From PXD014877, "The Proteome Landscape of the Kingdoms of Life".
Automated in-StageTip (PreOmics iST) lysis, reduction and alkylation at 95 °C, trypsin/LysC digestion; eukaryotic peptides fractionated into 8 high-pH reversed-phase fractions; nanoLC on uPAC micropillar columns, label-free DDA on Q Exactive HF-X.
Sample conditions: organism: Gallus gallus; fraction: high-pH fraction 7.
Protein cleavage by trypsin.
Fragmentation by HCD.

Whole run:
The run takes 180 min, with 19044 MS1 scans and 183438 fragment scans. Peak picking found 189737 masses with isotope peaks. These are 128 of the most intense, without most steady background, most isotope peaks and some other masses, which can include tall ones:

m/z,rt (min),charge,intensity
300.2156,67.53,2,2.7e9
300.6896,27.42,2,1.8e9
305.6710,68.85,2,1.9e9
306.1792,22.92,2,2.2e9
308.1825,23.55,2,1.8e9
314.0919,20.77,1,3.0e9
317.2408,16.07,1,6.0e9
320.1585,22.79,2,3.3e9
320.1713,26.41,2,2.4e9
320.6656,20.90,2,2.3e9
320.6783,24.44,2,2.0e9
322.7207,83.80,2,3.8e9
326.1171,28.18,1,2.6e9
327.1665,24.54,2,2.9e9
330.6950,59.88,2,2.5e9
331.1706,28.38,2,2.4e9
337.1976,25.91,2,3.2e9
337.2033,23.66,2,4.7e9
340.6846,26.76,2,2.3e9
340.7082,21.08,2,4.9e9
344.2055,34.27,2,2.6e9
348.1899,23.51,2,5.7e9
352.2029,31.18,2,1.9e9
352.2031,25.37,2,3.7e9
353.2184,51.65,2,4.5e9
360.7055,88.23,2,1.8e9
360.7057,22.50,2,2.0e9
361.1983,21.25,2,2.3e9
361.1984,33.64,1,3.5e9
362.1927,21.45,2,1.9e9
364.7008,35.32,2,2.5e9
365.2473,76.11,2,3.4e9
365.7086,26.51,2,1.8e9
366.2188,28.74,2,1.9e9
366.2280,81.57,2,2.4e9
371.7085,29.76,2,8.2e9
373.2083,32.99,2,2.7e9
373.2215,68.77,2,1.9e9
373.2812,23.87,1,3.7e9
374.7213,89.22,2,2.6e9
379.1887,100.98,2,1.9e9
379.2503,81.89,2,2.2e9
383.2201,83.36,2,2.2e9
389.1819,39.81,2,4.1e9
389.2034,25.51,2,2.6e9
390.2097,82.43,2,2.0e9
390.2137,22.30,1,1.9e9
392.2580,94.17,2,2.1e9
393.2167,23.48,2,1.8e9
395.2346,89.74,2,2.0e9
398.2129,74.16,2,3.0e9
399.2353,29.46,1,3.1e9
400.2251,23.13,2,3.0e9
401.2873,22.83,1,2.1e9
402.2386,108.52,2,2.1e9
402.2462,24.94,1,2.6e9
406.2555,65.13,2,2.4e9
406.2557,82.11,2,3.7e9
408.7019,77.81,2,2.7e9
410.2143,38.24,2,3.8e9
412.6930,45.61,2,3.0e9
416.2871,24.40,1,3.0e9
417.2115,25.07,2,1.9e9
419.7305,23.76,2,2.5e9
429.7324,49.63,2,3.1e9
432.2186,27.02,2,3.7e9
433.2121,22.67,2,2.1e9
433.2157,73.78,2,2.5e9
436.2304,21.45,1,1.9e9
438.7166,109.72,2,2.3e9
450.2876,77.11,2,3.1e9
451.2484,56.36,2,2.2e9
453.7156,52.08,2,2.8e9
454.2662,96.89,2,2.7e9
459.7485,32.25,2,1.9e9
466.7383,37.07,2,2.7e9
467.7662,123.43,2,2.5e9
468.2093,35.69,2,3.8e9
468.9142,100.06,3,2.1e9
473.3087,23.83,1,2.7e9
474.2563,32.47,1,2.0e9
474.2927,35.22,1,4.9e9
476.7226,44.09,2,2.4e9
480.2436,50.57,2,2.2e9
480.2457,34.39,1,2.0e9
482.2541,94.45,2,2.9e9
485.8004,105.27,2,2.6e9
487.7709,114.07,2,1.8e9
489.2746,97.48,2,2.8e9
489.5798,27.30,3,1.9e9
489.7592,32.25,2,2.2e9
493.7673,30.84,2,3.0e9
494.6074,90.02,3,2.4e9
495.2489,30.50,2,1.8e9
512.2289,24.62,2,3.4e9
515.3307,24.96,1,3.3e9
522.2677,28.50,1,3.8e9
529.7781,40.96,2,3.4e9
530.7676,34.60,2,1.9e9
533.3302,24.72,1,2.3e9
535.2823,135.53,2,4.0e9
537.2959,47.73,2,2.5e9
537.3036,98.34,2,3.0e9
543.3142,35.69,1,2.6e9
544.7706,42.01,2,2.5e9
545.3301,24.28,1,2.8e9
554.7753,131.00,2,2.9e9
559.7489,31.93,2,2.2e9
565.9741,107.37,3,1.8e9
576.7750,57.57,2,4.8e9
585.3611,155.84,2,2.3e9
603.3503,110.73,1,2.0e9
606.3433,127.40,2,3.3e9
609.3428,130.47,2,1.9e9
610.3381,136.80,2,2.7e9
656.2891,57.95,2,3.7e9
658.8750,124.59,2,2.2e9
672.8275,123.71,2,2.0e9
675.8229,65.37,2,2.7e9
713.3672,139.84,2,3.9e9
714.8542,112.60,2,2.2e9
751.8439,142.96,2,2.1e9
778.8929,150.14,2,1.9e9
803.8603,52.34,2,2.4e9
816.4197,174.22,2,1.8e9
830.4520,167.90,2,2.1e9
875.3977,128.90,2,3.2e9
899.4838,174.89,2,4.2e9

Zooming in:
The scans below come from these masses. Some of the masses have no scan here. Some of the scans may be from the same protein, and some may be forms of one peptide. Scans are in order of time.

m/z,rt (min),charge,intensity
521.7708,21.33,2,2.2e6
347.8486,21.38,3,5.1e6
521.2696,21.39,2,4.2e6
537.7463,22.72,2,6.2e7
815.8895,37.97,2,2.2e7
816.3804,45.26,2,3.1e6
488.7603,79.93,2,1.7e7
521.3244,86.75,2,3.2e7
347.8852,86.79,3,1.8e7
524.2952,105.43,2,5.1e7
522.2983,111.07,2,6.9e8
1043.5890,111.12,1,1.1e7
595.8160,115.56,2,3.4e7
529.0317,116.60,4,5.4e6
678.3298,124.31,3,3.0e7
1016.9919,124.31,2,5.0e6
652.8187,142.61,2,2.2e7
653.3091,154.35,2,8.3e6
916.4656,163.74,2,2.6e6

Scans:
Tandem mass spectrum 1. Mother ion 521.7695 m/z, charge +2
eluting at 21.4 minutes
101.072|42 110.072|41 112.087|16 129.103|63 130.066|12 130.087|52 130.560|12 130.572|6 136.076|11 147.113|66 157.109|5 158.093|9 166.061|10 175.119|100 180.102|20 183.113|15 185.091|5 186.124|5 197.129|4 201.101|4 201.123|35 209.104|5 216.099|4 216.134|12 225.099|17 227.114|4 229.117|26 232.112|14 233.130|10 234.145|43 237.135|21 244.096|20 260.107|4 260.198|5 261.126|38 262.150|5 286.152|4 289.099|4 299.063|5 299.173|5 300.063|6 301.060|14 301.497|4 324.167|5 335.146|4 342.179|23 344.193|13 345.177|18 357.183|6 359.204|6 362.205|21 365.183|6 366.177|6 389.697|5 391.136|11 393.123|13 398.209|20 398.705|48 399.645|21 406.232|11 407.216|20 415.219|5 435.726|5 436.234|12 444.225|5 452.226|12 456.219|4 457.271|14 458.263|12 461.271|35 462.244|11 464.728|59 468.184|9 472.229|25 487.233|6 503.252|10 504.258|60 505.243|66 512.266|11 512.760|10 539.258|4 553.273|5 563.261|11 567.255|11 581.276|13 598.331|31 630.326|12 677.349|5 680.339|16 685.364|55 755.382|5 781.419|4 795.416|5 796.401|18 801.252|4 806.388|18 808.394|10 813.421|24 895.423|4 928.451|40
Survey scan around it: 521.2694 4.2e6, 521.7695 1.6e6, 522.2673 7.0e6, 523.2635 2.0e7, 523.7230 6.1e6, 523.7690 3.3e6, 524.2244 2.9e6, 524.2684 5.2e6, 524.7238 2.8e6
Top candidate: LDQSHVQSK picked at isotope +1 - secure, 99%
From: Centrosomal protein 57 (CEP57, A0A8V0XT96)
Peak labels: imm. Q 101.072; imm. H 110.072; y1-H2O 129.103; y1-NH3 130.087; y1 147.113; a2 201.123; internal QS 216.099; y2-H2O 216.134; internal SH 225.099; b2 229.117; y2 234.145; internal HV 237.135; internal SHV 324.167; y3-H2O 344.193; y3-NH3 345.177; b3 357.183; y3 362.205; y7-H2O^2+ 398.209; y7-NH3^2+ 398.705; y7^2+ 407.216; internal QSHV 452.226; y8-NH3^2+ 456.219; y4 461.271; y8^2+ 464.728; internal DQSH 468.184; p-H2O^2+ 512.266; p-NH3^2+ 512.760; a5 553.273; b5-H2O 563.261; b5 581.276; y5 598.331; b6 680.339; y6 685.364; y7-H2O 795.416; y7-NH3 796.401; b7 808.394; y7 813.421; b8 895.423; y8 928.451

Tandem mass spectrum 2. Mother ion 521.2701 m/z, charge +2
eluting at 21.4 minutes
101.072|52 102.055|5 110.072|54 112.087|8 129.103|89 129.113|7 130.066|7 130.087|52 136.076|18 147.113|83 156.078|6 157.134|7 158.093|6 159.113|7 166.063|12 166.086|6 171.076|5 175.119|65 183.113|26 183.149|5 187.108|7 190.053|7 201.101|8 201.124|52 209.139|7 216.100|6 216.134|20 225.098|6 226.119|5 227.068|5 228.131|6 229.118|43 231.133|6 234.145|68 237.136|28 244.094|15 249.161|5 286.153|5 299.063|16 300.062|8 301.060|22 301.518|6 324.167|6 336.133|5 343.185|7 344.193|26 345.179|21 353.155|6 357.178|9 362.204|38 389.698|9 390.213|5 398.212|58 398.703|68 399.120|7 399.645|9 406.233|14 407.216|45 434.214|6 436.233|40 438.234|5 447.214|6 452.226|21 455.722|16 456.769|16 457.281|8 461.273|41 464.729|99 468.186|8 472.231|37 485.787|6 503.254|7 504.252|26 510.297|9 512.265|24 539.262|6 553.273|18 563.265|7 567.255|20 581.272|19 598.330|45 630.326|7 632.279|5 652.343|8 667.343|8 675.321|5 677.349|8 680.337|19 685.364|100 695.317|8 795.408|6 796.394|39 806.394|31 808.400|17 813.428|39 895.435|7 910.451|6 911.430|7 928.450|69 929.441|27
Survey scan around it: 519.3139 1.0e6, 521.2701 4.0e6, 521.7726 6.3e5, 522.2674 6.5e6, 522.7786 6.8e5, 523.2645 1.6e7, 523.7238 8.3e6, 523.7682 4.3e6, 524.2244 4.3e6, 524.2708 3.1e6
Top candidate: LDQSHVQSK - secure, 99%
From: Centrosomal protein 57 (CEP57, A0A8V0XT96)
Peak labels: imm. Q 101.072; imm. H 110.072; y1-H2O 129.103; y1-NH3 130.087; y1 147.113; a2 201.124; internal HV-CO 209.139; internal QS 216.100; y2-H2O 216.134; internal SH 225.098; b2 229.118; y2 234.145; internal HV 237.136; internal DQ 244.094; internal SHV 324.167; y6^2+ 343.185; y3-H2O 344.193; y3-NH3 345.179; internal QSH 353.155; b3 357.178; y3 362.204; y7-H2O^2+ 398.212; y7-NH3^2+ 398.703; y7^2+ 407.216; internal QSHV 452.226; y8-H2O^2+ 455.722; y4 461.273; y8^2+ 464.729; internal DQSH 468.186; p-H2O^2+ 512.265; a5 553.273; b5-H2O 563.265; b5 581.272; y5 598.330; a6 652.343; b6 680.337; y6 685.364; y7-H2O 795.408; y7-NH3 796.394; b7 808.400; y7 813.428; b8 895.435; y8-H2O 910.451; y8-NH3 911.430; y8 928.450

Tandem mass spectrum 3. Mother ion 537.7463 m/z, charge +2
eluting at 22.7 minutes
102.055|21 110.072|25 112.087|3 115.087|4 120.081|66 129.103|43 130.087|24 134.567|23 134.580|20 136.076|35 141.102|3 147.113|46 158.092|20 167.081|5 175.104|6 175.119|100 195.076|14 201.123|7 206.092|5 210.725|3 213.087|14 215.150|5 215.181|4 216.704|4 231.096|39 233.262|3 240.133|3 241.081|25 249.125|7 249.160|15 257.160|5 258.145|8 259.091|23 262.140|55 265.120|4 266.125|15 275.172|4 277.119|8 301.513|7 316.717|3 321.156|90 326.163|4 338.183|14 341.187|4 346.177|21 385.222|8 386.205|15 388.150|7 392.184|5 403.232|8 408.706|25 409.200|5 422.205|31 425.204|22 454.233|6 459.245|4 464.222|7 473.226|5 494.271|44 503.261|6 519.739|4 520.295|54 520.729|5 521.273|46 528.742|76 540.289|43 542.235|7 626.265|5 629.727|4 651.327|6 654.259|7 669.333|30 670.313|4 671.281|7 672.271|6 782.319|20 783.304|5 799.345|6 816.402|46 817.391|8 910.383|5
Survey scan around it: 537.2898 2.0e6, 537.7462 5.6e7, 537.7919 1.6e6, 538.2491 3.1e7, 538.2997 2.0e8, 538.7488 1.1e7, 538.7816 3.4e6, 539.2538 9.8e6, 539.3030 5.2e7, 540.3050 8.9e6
Top candidate: EEFEHQQK - secure, 99%
From: Heat shock cognate 71 kDa protein (HSPA8, O73885) (or a close relative)
Peak labels: a1 102.055; imm. H 110.072; imm. F 120.081; y1-H2O 129.103; y1-NH3 130.087; y1 147.113; a2 231.096; b2-H2O 241.081; internal EF-CO 249.125; y2-H2O 257.160; y2-NH3 258.145; b2 259.091; internal HQ 266.125; y2 275.172; internal EF 277.119; y5-H2O^2+ 326.163; y3-H2O 385.222; y3-NH3 386.205; b3-H2O 388.150; y3 403.232; y6^2+ 408.706; y7-H2O^2+ 464.222; y7^2+ 473.226; p-H2O^2+ 528.742; y4 540.289; internal FEHQ 542.235; y5-H2O 651.327; b5-H2O 654.259; y5 669.333; b5 672.271; b6-H2O 782.319; b6-NH3 783.304; y6 816.402

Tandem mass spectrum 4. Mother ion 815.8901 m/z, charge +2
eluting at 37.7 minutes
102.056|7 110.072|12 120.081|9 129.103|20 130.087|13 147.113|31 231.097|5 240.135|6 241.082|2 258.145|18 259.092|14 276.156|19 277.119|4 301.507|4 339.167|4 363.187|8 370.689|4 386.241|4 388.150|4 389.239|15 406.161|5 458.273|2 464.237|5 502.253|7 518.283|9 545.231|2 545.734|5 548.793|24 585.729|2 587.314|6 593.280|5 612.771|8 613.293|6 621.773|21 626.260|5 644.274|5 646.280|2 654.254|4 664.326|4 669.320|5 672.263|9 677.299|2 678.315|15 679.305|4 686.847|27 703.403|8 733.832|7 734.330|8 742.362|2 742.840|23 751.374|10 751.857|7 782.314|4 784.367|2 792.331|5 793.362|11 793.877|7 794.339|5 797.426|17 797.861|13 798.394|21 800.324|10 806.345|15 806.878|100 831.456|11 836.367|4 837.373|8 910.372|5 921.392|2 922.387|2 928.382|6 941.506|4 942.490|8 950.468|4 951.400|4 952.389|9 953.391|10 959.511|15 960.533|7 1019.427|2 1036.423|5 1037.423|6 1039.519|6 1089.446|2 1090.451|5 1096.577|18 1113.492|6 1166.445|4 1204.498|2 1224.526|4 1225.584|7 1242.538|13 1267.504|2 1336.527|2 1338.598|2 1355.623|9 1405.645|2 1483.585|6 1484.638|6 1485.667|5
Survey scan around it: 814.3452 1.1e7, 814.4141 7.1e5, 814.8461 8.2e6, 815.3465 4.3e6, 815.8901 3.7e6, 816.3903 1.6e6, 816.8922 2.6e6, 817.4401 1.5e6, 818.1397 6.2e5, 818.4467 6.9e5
Against scan 3, the neutral mass is about 556.29 Da heavier. Recurring here: scan 3's b2, b5 and y1. Moved by the same mass, divided by the ion's charge: that scan's y2 to 831.456 (y6 here), y3 to 959.511 (y7 here), y4 to 1096.577 (y8 here), y6^2+ to 686.847 (y10^2+ here), y7^2+ to 751.374 (y11^2+ here).
Top candidate: EEFEHQQK(cam)ELEK - probable, 90%
From: Heat shock cognate 71 kDa protein (HSPA8, O73885)
Peak labels: a1 102.056; imm. H 110.072; imm. F 120.081; y1-H2O 129.103; y1-NH3 130.087; y1 147.113; a2 231.097; b2-H2O 241.082; y2-H2O 258.145; b2 259.092; y2 276.156; internal EF 277.119; b3-H2O 388.150; y3 389.239; b3 406.161; y4 518.283; y8^2+ 548.793; b9-H2O^2+ 612.771; b9^2+ 621.773; b5-H2O 654.254; b5 672.263; b10^2+ 678.315; y10^2+ 686.847; y5 703.403; b11-H2O^2+ 733.832; b11-NH3^2+ 734.330; y11-H2O^2+ 742.362; b11^2+ 742.840; y11^2+ 751.374; b6-H2O 782.314; b6 800.324; p-H2O^2+ 806.878; y6 831.456; b7-H2O 910.372; b7 928.382; y7-H2O 941.506; y7-NH3 942.490; y7 959.511; y8 1096.577; b8 1113.492; b9-H2O 1224.526; b9 1242.538; b10-NH3 1338.598; b10 1355.623

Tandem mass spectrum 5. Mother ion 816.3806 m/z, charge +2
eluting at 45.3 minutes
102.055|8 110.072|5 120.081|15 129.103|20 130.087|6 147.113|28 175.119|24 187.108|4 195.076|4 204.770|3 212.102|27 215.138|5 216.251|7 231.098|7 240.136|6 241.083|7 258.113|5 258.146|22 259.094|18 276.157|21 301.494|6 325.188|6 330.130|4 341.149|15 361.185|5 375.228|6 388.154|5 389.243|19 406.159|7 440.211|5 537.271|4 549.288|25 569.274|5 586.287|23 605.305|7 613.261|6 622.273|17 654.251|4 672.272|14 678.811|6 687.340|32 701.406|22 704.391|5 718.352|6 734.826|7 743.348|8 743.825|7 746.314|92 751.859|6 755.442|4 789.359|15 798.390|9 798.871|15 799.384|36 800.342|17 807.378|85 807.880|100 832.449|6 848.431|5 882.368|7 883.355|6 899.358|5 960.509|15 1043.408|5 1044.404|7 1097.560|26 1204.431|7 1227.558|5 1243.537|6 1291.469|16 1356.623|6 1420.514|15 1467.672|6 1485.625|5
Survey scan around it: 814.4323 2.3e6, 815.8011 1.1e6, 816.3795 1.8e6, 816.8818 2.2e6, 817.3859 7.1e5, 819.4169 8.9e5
Compared with scan 4, the neutral mass is about 0.98 Da heavier. Recurring here: that scan's b2, b3, b5, b6, y1, y2 and y3. Shifted by that mass, divided by the ion's charge: that scan's b9 to 1243.537, b9^2+ to 622.273, b10 to 1356.623, b10^2+ to 678.811, y5 to 704.391.
Top candidate: EEFEHQQK(cm)ELEK - favoured, 75%; alternatively other - outside chance, 25%
From: Heat shock cognate 71 kDa protein (HSPA8, O73885), if the peptide is right
Peak labels: a1 102.055; imm. H 110.072; imm. F 120.081; y1-H2O 129.103; y1-NH3 130.087; y1 147.113; a2 231.098; b2-H2O 241.083; y2-H2O 258.146; b2 259.094; y2 276.157; b3-H2O 388.154; y3 389.243; b3 406.159; y8^2+ 549.288; y9-NH3^2+ 605.305; b9-H2O^2+ 613.261; b9^2+ 622.273; b5-H2O 654.251; b5 672.272; b10^2+ 678.811; y10^2+ 687.340; y5 704.391; b11-NH3^2+ 734.826; y11-NH3^2+ 743.348; y11^2+ 751.859; b6 800.342; p-H2O^2+ 807.378; p-NH3^2+ 807.880; y6 832.449; y7 960.509; y8 1097.560; b9 1243.537; b10 1356.623; b11-H2O 1467.672; b11 1485.625

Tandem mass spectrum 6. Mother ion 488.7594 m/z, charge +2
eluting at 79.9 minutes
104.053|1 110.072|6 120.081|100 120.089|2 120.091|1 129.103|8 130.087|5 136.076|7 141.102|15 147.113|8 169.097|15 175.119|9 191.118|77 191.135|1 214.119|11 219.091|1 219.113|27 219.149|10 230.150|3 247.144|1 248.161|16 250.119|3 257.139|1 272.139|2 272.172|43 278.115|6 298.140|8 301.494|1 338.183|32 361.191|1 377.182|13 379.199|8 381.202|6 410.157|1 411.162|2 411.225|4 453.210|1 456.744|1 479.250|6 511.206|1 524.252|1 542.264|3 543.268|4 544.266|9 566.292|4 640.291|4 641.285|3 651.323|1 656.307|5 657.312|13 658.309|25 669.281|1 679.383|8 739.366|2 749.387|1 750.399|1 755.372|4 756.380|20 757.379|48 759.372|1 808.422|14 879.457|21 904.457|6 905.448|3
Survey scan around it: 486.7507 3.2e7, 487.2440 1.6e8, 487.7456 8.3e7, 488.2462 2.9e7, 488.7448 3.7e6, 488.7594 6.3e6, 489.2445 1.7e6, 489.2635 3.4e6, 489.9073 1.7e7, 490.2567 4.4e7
Top candidate: PAELIDYR - secure, 99%
From: Nucleoside diphosphate kinase (O57535)
Peak labels: imm. Y 136.076; a2 141.102; b2 169.097; y1 175.119; b3 298.140; y2 338.183; b4 411.225; y3 453.210; y4 566.292; y5 679.383; y6 808.422; y7 879.457

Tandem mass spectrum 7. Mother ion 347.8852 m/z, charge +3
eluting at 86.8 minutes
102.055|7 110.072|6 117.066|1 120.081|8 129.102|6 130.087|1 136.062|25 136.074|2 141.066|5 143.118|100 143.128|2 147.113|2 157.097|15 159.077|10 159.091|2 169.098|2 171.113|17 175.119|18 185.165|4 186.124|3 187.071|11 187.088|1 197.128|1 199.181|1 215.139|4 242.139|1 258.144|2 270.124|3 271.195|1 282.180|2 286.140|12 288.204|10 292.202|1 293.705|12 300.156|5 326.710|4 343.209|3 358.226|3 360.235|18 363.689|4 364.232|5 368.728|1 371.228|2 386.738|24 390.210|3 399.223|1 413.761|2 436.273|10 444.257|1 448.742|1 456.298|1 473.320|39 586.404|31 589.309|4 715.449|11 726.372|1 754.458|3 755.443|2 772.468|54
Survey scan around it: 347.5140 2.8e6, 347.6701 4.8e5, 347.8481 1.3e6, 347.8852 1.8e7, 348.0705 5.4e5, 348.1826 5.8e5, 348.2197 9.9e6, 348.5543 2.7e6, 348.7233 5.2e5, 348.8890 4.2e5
Top candidate: GLVGEIIK(cam)R - probable, 90%
From: Nucleoside diphosphate kinase (O57535) (or a close relative)
Peak labels: imm. E 102.055; internal VG-CO 129.102; a2 143.118; internal VG 157.097; internal GE-CO 159.077; b2 171.113; y1 175.119; internal GE 187.071; internal VGE 286.140; y4^2+ 293.705; internal GEI 300.156; y2-NH3 343.209; y5^2+ 358.226; y2 360.235; y6^2+ 386.738; internal LVGE 399.223; y7^2+ 436.273; y3-NH3 456.298; y3 473.320; y4 586.404; y5 715.449; y6-H2O 754.458; y6-NH3 755.443; y6 772.468

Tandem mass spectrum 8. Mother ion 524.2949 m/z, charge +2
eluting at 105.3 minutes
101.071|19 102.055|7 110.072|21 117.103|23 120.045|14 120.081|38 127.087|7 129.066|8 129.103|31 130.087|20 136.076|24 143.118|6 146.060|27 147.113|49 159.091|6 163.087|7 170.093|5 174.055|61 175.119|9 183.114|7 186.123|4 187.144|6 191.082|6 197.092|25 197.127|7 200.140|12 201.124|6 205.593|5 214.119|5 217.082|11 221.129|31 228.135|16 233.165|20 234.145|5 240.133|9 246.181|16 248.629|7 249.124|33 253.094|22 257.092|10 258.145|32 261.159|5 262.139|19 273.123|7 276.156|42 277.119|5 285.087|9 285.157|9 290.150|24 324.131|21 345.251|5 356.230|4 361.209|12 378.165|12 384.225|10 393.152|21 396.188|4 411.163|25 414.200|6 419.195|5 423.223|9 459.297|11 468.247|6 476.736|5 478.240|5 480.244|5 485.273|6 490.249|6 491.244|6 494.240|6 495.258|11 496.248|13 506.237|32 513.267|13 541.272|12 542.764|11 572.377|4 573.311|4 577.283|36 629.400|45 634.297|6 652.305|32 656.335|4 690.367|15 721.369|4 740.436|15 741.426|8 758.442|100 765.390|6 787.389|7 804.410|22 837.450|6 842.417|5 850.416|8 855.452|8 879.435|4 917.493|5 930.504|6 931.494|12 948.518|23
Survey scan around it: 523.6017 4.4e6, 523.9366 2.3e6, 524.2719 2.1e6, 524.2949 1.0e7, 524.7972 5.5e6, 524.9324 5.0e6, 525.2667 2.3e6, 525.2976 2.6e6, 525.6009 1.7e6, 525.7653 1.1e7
Top candidate: VW(kyn)EGLNVVK - probable, 90%
From: Nucleoside diphosphate kinase (O57535) (or a close relative)
Peak labels: imm. E 102.055; y1-H2O 129.103; y1-NH3 130.087; y1 147.113; imm. W 159.091; y2 246.181; internal GLN 285.157; b2 290.150; y3 345.251; internal GLNV 384.225; internal EGLN 414.200; b3 419.195; y4 459.297; y5 572.377; y6 629.400; y7-H2O 740.436; y7 758.442; y8-H2O 930.504; y8-NH3 931.494; y8 948.518

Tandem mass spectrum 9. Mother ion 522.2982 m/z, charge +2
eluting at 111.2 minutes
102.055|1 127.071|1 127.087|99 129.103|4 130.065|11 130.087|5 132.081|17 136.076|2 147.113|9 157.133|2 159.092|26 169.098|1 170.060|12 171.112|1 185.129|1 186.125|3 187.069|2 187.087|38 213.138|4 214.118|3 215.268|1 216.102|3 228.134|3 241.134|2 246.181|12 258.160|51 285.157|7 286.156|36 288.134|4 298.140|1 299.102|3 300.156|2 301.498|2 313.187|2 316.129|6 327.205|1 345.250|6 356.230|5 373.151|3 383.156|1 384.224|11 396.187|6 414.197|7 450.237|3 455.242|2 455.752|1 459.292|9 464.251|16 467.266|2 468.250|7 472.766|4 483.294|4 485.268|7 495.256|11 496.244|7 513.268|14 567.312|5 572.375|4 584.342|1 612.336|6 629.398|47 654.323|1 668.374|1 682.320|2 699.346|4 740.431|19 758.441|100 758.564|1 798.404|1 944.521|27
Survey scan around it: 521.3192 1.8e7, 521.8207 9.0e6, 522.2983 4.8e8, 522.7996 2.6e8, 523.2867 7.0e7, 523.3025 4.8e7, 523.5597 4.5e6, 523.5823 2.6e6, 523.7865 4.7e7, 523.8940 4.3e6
Relative to scan 8, the neutral mass is about 3.99 Da lighter. Shared peaks include that scan's y1, y2, y3, y4, y5, y6 and y7. Moved by the same mass: scan 8's b2 to 286.156, y8 to 944.521.
Top candidate: VWEGLNVVK - secure, 99%
From: Nucleoside diphosphate kinase (O57535) (or a close relative)
Peak labels: imm. E 102.055; y1-H2O 129.103; y1-NH3 130.087; y1 147.113; imm. W 159.092; internal GL 171.112; internal NV-CO 186.125; internal NV 214.118; internal LN 228.134; y2 246.181; a2 258.160; internal GLN 285.157; b2 286.156; internal WE-CO 288.134; internal EGL 300.156; internal NVV 313.187; internal WE 316.129; internal LNV 327.205; y3 345.250; internal WEG 373.151; internal GLNV 384.224; internal EGLN 414.197; y4 459.292; y8-NH3^2+ 464.251; y8^2+ 472.766; y5 572.375; y6 629.398; b6-NH3 682.320; b6 699.346; y7-H2O 740.431; y7 758.441; y8 944.521

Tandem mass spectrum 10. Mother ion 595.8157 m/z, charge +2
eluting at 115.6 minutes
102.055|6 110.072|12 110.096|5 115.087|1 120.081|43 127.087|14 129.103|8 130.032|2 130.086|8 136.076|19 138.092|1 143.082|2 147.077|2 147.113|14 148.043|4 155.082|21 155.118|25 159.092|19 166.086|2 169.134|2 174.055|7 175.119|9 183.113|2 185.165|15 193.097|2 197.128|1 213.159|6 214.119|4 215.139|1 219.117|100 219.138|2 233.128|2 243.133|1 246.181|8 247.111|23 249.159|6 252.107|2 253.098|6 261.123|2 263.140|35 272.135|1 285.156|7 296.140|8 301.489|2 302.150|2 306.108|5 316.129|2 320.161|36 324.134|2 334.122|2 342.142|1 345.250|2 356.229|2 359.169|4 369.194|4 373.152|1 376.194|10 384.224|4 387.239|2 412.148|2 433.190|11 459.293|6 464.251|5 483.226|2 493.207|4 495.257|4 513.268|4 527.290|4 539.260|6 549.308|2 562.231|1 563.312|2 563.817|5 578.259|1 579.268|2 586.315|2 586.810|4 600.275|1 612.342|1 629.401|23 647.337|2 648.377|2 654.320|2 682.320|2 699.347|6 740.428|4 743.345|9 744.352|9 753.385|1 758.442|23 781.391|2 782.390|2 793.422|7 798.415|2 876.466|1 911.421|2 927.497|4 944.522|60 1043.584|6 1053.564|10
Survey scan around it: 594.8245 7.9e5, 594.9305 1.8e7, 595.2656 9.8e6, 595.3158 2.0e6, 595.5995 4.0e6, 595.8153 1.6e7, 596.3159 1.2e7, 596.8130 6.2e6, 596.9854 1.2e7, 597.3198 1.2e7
Relative to scan 9, the neutral mass is about 147.04 Da heavier. Recurring here: that scan's y1, y2, y3, y4, y6, y7 and y8. Shifted by that mass: scan 9's b2 to 433.190 (b3 here).
Top candidate: M(ox)VWEGLNVVK - secure, 99%
From: Nucleoside diphosphate kinase (O57535) (or a close relative)
Peak labels: imm. E 102.055; y1-H2O 129.103; y1-NH3 130.086; y1 147.113; imm. W 159.092; b2-CH4SO 183.113; internal NV 214.119; a2 219.117; y2 246.181; b2 247.111; internal GLN 285.156; internal WE 316.129; y3 345.250; b3-CH4SO 369.194; internal WEG 373.152; internal GLNV 384.224; b3 433.190; y4 459.293; y8-NH3^2+ 464.251; b4 562.231; p-CH4SO^2+ 563.817; p-H2O^2+ 586.810; y6 629.401; y7-H2O 740.428; y7 758.442; y8-NH3 927.497; y8 944.522; y9 1043.584

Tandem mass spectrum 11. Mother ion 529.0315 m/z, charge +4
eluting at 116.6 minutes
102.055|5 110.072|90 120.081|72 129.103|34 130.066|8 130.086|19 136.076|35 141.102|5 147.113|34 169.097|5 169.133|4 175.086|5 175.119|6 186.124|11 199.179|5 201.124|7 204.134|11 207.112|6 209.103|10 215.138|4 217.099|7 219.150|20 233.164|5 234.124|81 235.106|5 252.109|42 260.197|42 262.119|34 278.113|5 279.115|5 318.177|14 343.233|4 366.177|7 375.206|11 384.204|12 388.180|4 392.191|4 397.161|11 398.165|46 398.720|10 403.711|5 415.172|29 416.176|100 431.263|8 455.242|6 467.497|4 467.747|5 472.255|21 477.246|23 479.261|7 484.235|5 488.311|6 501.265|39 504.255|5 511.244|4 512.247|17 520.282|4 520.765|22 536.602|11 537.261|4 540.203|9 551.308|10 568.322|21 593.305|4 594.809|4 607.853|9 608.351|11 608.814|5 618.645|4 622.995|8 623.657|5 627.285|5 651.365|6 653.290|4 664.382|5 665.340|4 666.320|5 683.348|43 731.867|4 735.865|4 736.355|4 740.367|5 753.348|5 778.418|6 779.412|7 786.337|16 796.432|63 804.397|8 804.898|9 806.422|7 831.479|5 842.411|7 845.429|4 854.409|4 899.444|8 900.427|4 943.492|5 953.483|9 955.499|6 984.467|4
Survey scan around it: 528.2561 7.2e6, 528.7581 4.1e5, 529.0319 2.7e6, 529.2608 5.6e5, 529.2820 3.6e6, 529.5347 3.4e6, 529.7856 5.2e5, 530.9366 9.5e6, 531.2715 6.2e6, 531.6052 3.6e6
Top candidate: FVHASEDLLKQH(cam)YIDLK - uncertain, 60%; alternatively FVHASEDLLK(cam)QHYIDLK - outside chance, 10%; alternatively other - outside chance, 30%
Same sequence; the site is what is uncertain.
From: Nucleoside diphosphate kinase (O57535), if the peptide is right
Peak labels, assuming the first: imm. E 102.055; imm. H 110.072; imm. F 120.081; y1-H2O 129.103; y1-NH3 130.086; imm. Y 136.076; y1 147.113; a2 219.150; y2 260.197; b3 384.204; b4 455.242; y15^4+ 467.497; y15^4+ M+1 467.747; y4 488.311; y8^2+ 551.308; y9^2+ 607.853; y9^2+ M+1 608.351; b15^3+ 618.645; y15^3+ 622.995; y5 651.365; y10^2+ 664.382; b12^2+ 731.867; b7 786.337; b13-H2O^2+ 804.397; b13-NH3^2+ 804.898; y7-H2O 955.499

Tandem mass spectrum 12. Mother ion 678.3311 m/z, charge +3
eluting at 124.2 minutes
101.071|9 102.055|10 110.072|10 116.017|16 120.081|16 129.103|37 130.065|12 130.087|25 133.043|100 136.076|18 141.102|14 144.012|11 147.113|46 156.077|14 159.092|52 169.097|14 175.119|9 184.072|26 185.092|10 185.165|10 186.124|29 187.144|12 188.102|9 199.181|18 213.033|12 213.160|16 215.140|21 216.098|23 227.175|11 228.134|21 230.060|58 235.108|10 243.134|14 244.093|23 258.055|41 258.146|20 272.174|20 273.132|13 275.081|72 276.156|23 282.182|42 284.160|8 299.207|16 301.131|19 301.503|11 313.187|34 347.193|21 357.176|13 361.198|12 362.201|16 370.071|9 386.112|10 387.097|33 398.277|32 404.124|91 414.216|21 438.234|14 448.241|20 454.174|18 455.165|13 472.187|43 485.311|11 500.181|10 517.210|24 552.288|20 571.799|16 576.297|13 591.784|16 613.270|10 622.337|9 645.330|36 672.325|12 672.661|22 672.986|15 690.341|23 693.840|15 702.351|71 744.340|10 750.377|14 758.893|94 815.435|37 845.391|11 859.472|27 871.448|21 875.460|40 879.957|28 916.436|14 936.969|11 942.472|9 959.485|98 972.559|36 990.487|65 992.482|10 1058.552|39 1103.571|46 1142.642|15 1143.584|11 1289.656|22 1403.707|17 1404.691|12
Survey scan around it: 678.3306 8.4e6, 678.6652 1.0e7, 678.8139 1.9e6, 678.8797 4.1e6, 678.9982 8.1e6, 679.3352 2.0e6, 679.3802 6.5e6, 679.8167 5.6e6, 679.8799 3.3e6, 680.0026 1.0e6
Top candidate: C(cam)NEIINWLDK(cam)NQTAEK - probable, 90%
From: Heat shock cognate 71 kDa protein (HSPA8, O73885)
Peak labels: imm. Q 101.071; imm. E 102.055; y1-H2O 129.103; y1-NH3 130.087; a1 133.043; y1 147.113; imm. W 159.092; internal II-CO 199.181; internal EI-CO 215.140; internal NE-CO 216.098; internal II 227.175; internal IN 228.134; internal EI 243.134; internal NE 244.093; b2-NH3 258.055; y2-H2O 258.146; b2 275.081; y2 276.156; internal NW 301.131; y3 347.193; internal NEI 357.176; b3-H2O 386.112; b3-NH3 387.097; b3 404.124; internal INW 414.216; y7^2+ 438.234; y4 448.241; b4-NH3 500.181; b4 517.210; y9^2+ 552.288; y5 576.297; b5-NH3 613.270; y10^2+ 645.330; b10^2+ 672.325; p-NH3^3+ 672.661; y6 690.341; y11-NH3^2+ 693.840; y11^2+ 702.351; b6 744.340; y12-NH3^2+ 750.377; y12^2+ 758.893; y13^2+ 815.435; y14-NH3^2+ 871.448; y7 875.460; y14^2+ 879.957; y15^2+ 936.969; y8 990.487; y9 1103.571; y10 1289.656

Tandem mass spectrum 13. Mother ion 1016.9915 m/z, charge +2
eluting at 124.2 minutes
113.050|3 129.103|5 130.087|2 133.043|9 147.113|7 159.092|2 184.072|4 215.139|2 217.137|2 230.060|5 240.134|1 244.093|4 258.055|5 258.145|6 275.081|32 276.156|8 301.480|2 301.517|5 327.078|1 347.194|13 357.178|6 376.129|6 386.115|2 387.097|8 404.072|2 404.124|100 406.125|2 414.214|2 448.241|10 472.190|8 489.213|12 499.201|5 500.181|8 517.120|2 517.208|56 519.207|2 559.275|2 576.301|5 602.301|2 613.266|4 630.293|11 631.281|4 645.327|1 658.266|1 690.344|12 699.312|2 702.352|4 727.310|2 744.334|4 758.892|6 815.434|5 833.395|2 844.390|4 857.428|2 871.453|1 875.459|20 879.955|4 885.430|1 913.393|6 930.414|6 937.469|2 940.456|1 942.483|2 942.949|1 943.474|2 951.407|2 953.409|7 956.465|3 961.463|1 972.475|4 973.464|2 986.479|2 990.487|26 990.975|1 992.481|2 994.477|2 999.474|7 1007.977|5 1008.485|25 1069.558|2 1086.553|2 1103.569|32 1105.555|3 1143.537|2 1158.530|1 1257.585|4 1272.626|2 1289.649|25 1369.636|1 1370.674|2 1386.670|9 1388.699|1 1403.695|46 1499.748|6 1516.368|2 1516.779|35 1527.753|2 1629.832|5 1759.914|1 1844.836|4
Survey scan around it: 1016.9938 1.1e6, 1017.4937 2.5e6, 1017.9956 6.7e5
Same neutral mass as scan 12, in a different charge state and at about the same time. Recurring here: that scan's y8, y9, y10, y10^2+, y11^2+, y12^2+, y13^2+ and y14^2+.
Top candidate: C(cam)NEIINWLDK(cam)NQTAEK - probable, 90%
From: Heat shock cognate 71 kDa protein (HSPA8, O73885)
Peak labels: y1-H2O 129.103; y1-NH3 130.087; a1 133.043; y1 147.113; imm. W 159.092; internal NE 244.093; b2-NH3 258.055; y2-H2O 258.145; b2 275.081; y2 276.156; y3 347.194; internal NEI 357.178; a3 376.129; b3-H2O 386.115; b3-NH3 387.097; b3 404.124; internal INW 414.214; y4 448.241; a4 489.213; b4-H2O 499.201; b4-NH3 500.181; b4 517.208; y5-NH3 559.275; y5 576.301; a5 602.301; b5-NH3 613.266; b5 630.293; y10^2+ 645.327; y6 690.344; y11^2+ 702.352; b6-NH3 727.310; b6 744.334; y12^2+ 758.892; y13^2+ 815.434; y7 875.459; y14^2+ 879.955; b7-NH3 913.393; b7 930.414; y8-H2O 972.475; y8-NH3 973.464; y8 990.487; p-NH3^2+ 1008.485; y9-NH3 1086.553; y9 1103.569; b9 1158.530; y10-NH3 1272.626; y10 1289.649; y11-NH3 1386.670; y11 1403.695; y12-NH3 1499.748; y12 1516.779

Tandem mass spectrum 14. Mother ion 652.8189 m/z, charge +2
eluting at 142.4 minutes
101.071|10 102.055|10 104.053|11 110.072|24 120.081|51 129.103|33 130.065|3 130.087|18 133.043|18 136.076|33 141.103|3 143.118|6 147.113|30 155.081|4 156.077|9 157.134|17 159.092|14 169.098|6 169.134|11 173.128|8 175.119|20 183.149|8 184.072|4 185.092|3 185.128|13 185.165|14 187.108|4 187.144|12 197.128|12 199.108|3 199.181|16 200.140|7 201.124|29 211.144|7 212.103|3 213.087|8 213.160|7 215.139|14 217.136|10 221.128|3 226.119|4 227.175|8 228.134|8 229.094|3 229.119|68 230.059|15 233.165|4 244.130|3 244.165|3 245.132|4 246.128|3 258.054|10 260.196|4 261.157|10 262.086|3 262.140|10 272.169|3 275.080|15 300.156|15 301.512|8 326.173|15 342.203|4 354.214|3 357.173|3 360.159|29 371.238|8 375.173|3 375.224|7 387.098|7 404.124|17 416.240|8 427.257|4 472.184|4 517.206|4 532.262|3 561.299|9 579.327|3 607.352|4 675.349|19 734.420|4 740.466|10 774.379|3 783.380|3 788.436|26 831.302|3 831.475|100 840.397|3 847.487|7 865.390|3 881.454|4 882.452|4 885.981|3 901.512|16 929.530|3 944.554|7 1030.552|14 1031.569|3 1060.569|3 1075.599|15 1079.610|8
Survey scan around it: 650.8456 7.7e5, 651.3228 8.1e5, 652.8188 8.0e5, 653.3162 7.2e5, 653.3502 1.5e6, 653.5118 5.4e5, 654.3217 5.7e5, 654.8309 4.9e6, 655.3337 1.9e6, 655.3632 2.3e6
Relative to scan 13, the neutral mass is about 728.35 Da lighter. Shared peaks include scan 13's b2, b3, b4 and y1. Moved by the same mass: that scan's y8 to 262.140 (y2 here), y9 to 375.224 (y3 here), y10 to 561.299 (y4 here), y11 to 675.349 (y5 here), y12 to 788.436 (y6 here).
Top candidate: C(cam)NEIINWLDK - secure, 99%
From: Heat shock cognate 71 kDa protein (HSPA8, O73885)
Peak labels: imm. E 102.055; y1-H2O 129.103; y1-NH3 130.087; a1 133.043; y1 147.113; imm. W 159.092; y2-H2O 244.130; b2-NH3 258.054; y2 262.140; b2 275.080; y3 375.224; b3-NH3 387.098; b3 404.124; b4 517.206; y4 561.299; y5 675.349; y6 788.436; y7 901.512; y8 1030.552
Another precursor seems to contribute: VEMLPSYIPVR, charge 2, m/z 652.36; its peaks: y1 175.119; b2 229.119; b3 360.159; y3 371.238; y6 734.420; y7 831.475; y8 944.554; y9 1075.599

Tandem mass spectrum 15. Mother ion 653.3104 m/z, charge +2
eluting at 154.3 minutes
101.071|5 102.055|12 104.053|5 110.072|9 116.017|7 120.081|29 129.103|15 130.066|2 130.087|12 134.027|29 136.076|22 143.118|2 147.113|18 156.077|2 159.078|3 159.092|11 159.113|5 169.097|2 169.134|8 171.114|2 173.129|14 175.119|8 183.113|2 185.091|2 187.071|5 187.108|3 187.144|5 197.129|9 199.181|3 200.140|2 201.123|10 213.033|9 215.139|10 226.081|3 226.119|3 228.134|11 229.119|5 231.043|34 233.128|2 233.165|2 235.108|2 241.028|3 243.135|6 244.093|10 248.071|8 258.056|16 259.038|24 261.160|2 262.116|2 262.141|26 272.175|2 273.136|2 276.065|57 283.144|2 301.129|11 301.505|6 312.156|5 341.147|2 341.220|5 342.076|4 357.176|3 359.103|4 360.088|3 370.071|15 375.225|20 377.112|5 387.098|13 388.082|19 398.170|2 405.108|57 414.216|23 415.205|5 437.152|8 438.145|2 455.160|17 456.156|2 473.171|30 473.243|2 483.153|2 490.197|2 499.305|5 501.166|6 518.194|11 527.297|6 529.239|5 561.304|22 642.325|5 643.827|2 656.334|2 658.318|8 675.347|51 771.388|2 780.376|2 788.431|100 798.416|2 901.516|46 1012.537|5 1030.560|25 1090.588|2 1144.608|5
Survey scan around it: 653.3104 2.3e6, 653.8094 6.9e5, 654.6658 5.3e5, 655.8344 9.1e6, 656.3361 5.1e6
Relative to scan 14, the neutral mass is about 0.98 Da heavier. Shared peaks include that scan's y1, y2, y3, y4, y5, y6, y7 and y8. Shifted by that mass: scan 14's b2 to 276.065, b3 to 405.108, b4 to 518.194.
Top candidate: C(cam)N(deam)EIINWLDK - secure, 99%
From: Heat shock cognate 71 kDa protein (HSPA8, O73885)
Peak labels: imm. E 102.055; y1-H2O 129.103; y1-NH3 130.087; y1 147.113; imm. W 159.092; internal IN-CO 200.140; internal LD-CO 201.123; internal EI-CO 215.139; internal IN 228.134; internal LD 229.119; internal EI 243.135; a2 248.071; b2-H2O 258.056; b2-NH3 259.038; y2 262.141; internal NW-CO 273.136; b2 276.065; internal NW 301.129; internal IIN 341.220; y3 375.225; a3 377.112; b3-H2O 387.098; b3-NH3 388.082; b3 405.108; internal INW 414.216; a4 490.197; b4-NH3 501.166; b4 518.194; internal IINW 527.297; internal NWLD 529.239; y4 561.304; y5-NH3 658.318; y5 675.347; y6 788.431; y7 901.516; y8 1030.560

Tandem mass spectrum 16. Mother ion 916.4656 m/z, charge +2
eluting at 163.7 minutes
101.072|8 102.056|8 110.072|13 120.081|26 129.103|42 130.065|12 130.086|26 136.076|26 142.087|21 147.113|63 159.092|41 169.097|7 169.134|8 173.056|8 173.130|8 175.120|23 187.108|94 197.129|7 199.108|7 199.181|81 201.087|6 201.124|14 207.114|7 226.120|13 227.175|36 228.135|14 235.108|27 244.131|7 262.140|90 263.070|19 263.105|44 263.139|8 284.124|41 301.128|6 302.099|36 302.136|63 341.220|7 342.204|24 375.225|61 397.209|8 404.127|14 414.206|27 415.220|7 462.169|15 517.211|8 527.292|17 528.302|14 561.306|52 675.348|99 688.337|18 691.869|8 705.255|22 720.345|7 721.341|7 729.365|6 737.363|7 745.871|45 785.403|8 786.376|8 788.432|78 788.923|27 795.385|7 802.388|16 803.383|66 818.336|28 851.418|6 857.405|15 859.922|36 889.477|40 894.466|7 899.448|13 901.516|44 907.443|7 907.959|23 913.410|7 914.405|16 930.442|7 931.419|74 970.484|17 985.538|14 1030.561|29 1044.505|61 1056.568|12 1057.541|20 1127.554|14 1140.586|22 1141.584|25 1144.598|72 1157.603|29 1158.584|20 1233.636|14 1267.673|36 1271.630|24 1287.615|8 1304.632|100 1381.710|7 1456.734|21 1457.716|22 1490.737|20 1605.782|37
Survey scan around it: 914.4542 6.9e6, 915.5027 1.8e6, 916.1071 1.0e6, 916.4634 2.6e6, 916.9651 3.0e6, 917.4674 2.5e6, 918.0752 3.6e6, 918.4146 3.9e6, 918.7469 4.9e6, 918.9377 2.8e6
Against scan 14, the neutral mass is about 527.29 Da heavier. The peaks in common include that scan's y1, y2, y3, y4, y5, y6, y7 and y8. Shifted by that mass: that scan's b2 to 802.388 (b6 here), b3 to 931.419 (b7 here), b4 to 1044.505 (b8 here).
Top candidate: ILDK(cm)C(cam)NEIINWLDK - favoured, 75%; alternatively other - outside chance, 25%
From: Heat shock cognate 71 kDa protein (HSPA8, O73885), if the peptide is right
Peak labels: imm. E 102.056; y1-H2O 129.103; y1-NH3 130.086; y1 147.113; imm. W 159.092; a2 199.181; b2 227.175; internal IN 228.135; y2-H2O 244.131; y2 262.140; internal NW 301.128; internal DK(cm) 302.136; internal IIN 341.220; b3 342.204; y3 375.225; internal C(cam)NE 404.127; internal LDK(cm) 415.220; internal DK(cm)C(cam) 462.169; internal C(cam)NEI 517.211; b4 528.302; y4 561.306; y5 675.348; b5 688.337; b11-H2O^2+ 720.345; b11^2+ 729.365; y11-NH3^2+ 737.363; y11^2+ 745.871; y6 788.432; b6 802.388; y12^2+ 803.383; y13-NH3^2+ 851.418; y13^2+ 859.922; y7 901.516; p-NH3^2+ 907.959; b7-H2O 913.410; b7-NH3 914.405; b7 931.419; y8 1030.561; b8 1044.505; y9 1144.598; b9 1157.603; b10 1271.630; y10-NH3 1287.615; y10 1304.632; b11 1457.716; y11 1490.737; y12 1605.782

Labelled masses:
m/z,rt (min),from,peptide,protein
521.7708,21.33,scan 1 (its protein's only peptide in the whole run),LDQSHVQSK picked at isotope +1,CEP57 (rests on one peptide)
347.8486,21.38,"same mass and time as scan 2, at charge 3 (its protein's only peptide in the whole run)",LDQSHVQSK,CEP57 (rests on one peptide)
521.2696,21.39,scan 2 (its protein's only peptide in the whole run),LDQSHVQSK,CEP57 (rests on one peptide)
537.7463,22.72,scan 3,EEFEHQQK,HSPA8 (or a close relative)
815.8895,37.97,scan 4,EEFEHQQK(cam)ELEK,HSPA8
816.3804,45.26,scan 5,EEFEHQQK(cm)ELEK (uncertain),"HSPA8, if the peptide is right"
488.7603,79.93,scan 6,PAELIDYR,Nucleoside diphosphate kinase (O57535)
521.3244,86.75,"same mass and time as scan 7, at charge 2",GLVGEIIK(cam)R,Nucleoside diphosphate kinase (O57535) (or a close relative)
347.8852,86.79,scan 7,GLVGEIIK(cam)R,Nucleoside diphosphate kinase (O57535) (or a close relative)
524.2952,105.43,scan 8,VW(kyn)EGLNVVK,Nucleoside diphosphate kinase (O57535) (or a close relative)
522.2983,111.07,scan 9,VWEGLNVVK,Nucleoside diphosphate kinase (O57535) (or a close relative)
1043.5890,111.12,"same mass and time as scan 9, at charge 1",VWEGLNVVK,Nucleoside diphosphate kinase (O57535) (or a close relative)
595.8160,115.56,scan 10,M(ox)VWEGLNVVK,Nucleoside diphosphate kinase (O57535) (or a close relative)
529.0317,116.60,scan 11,FVHASEDLLKQH(cam)YIDLK (uncertain),"Nucleoside diphosphate kinase (O57535), if the peptide is right"
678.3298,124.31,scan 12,C(cam)NEIINWLDK(cam)NQTAEK,HSPA8
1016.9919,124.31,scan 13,C(cam)NEIINWLDK(cam)NQTAEK,HSPA8
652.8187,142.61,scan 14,C(cam)NEIINWLDK,HSPA8
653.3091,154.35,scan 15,C(cam)N(deam)EIINWLDK,HSPA8
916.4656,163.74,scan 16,ILDK(cm)C(cam)NEIINWLDK (uncertain),"HSPA8, if the peptide is right"

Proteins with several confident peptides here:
- Scans 3, 4, 12, 13, 14 and 15: 4 peptides of Heat shock cognate 71 kDa protein (HSPA8, O73885). These scans cover residues 574-601 of its 646 residues. 1 of the peptides could also come from a close relative. Scans 5 and 16 may belong here too.
- Scans 6, 7, 8, 9 and 10: 4 peptides of Nucleoside diphosphate kinase (O57535). These scans cover residues 20-28, 77-86 and 137-144 of its 153 residues. 3 of the peptides could also come from a close relative. Scan 11 may belong here too.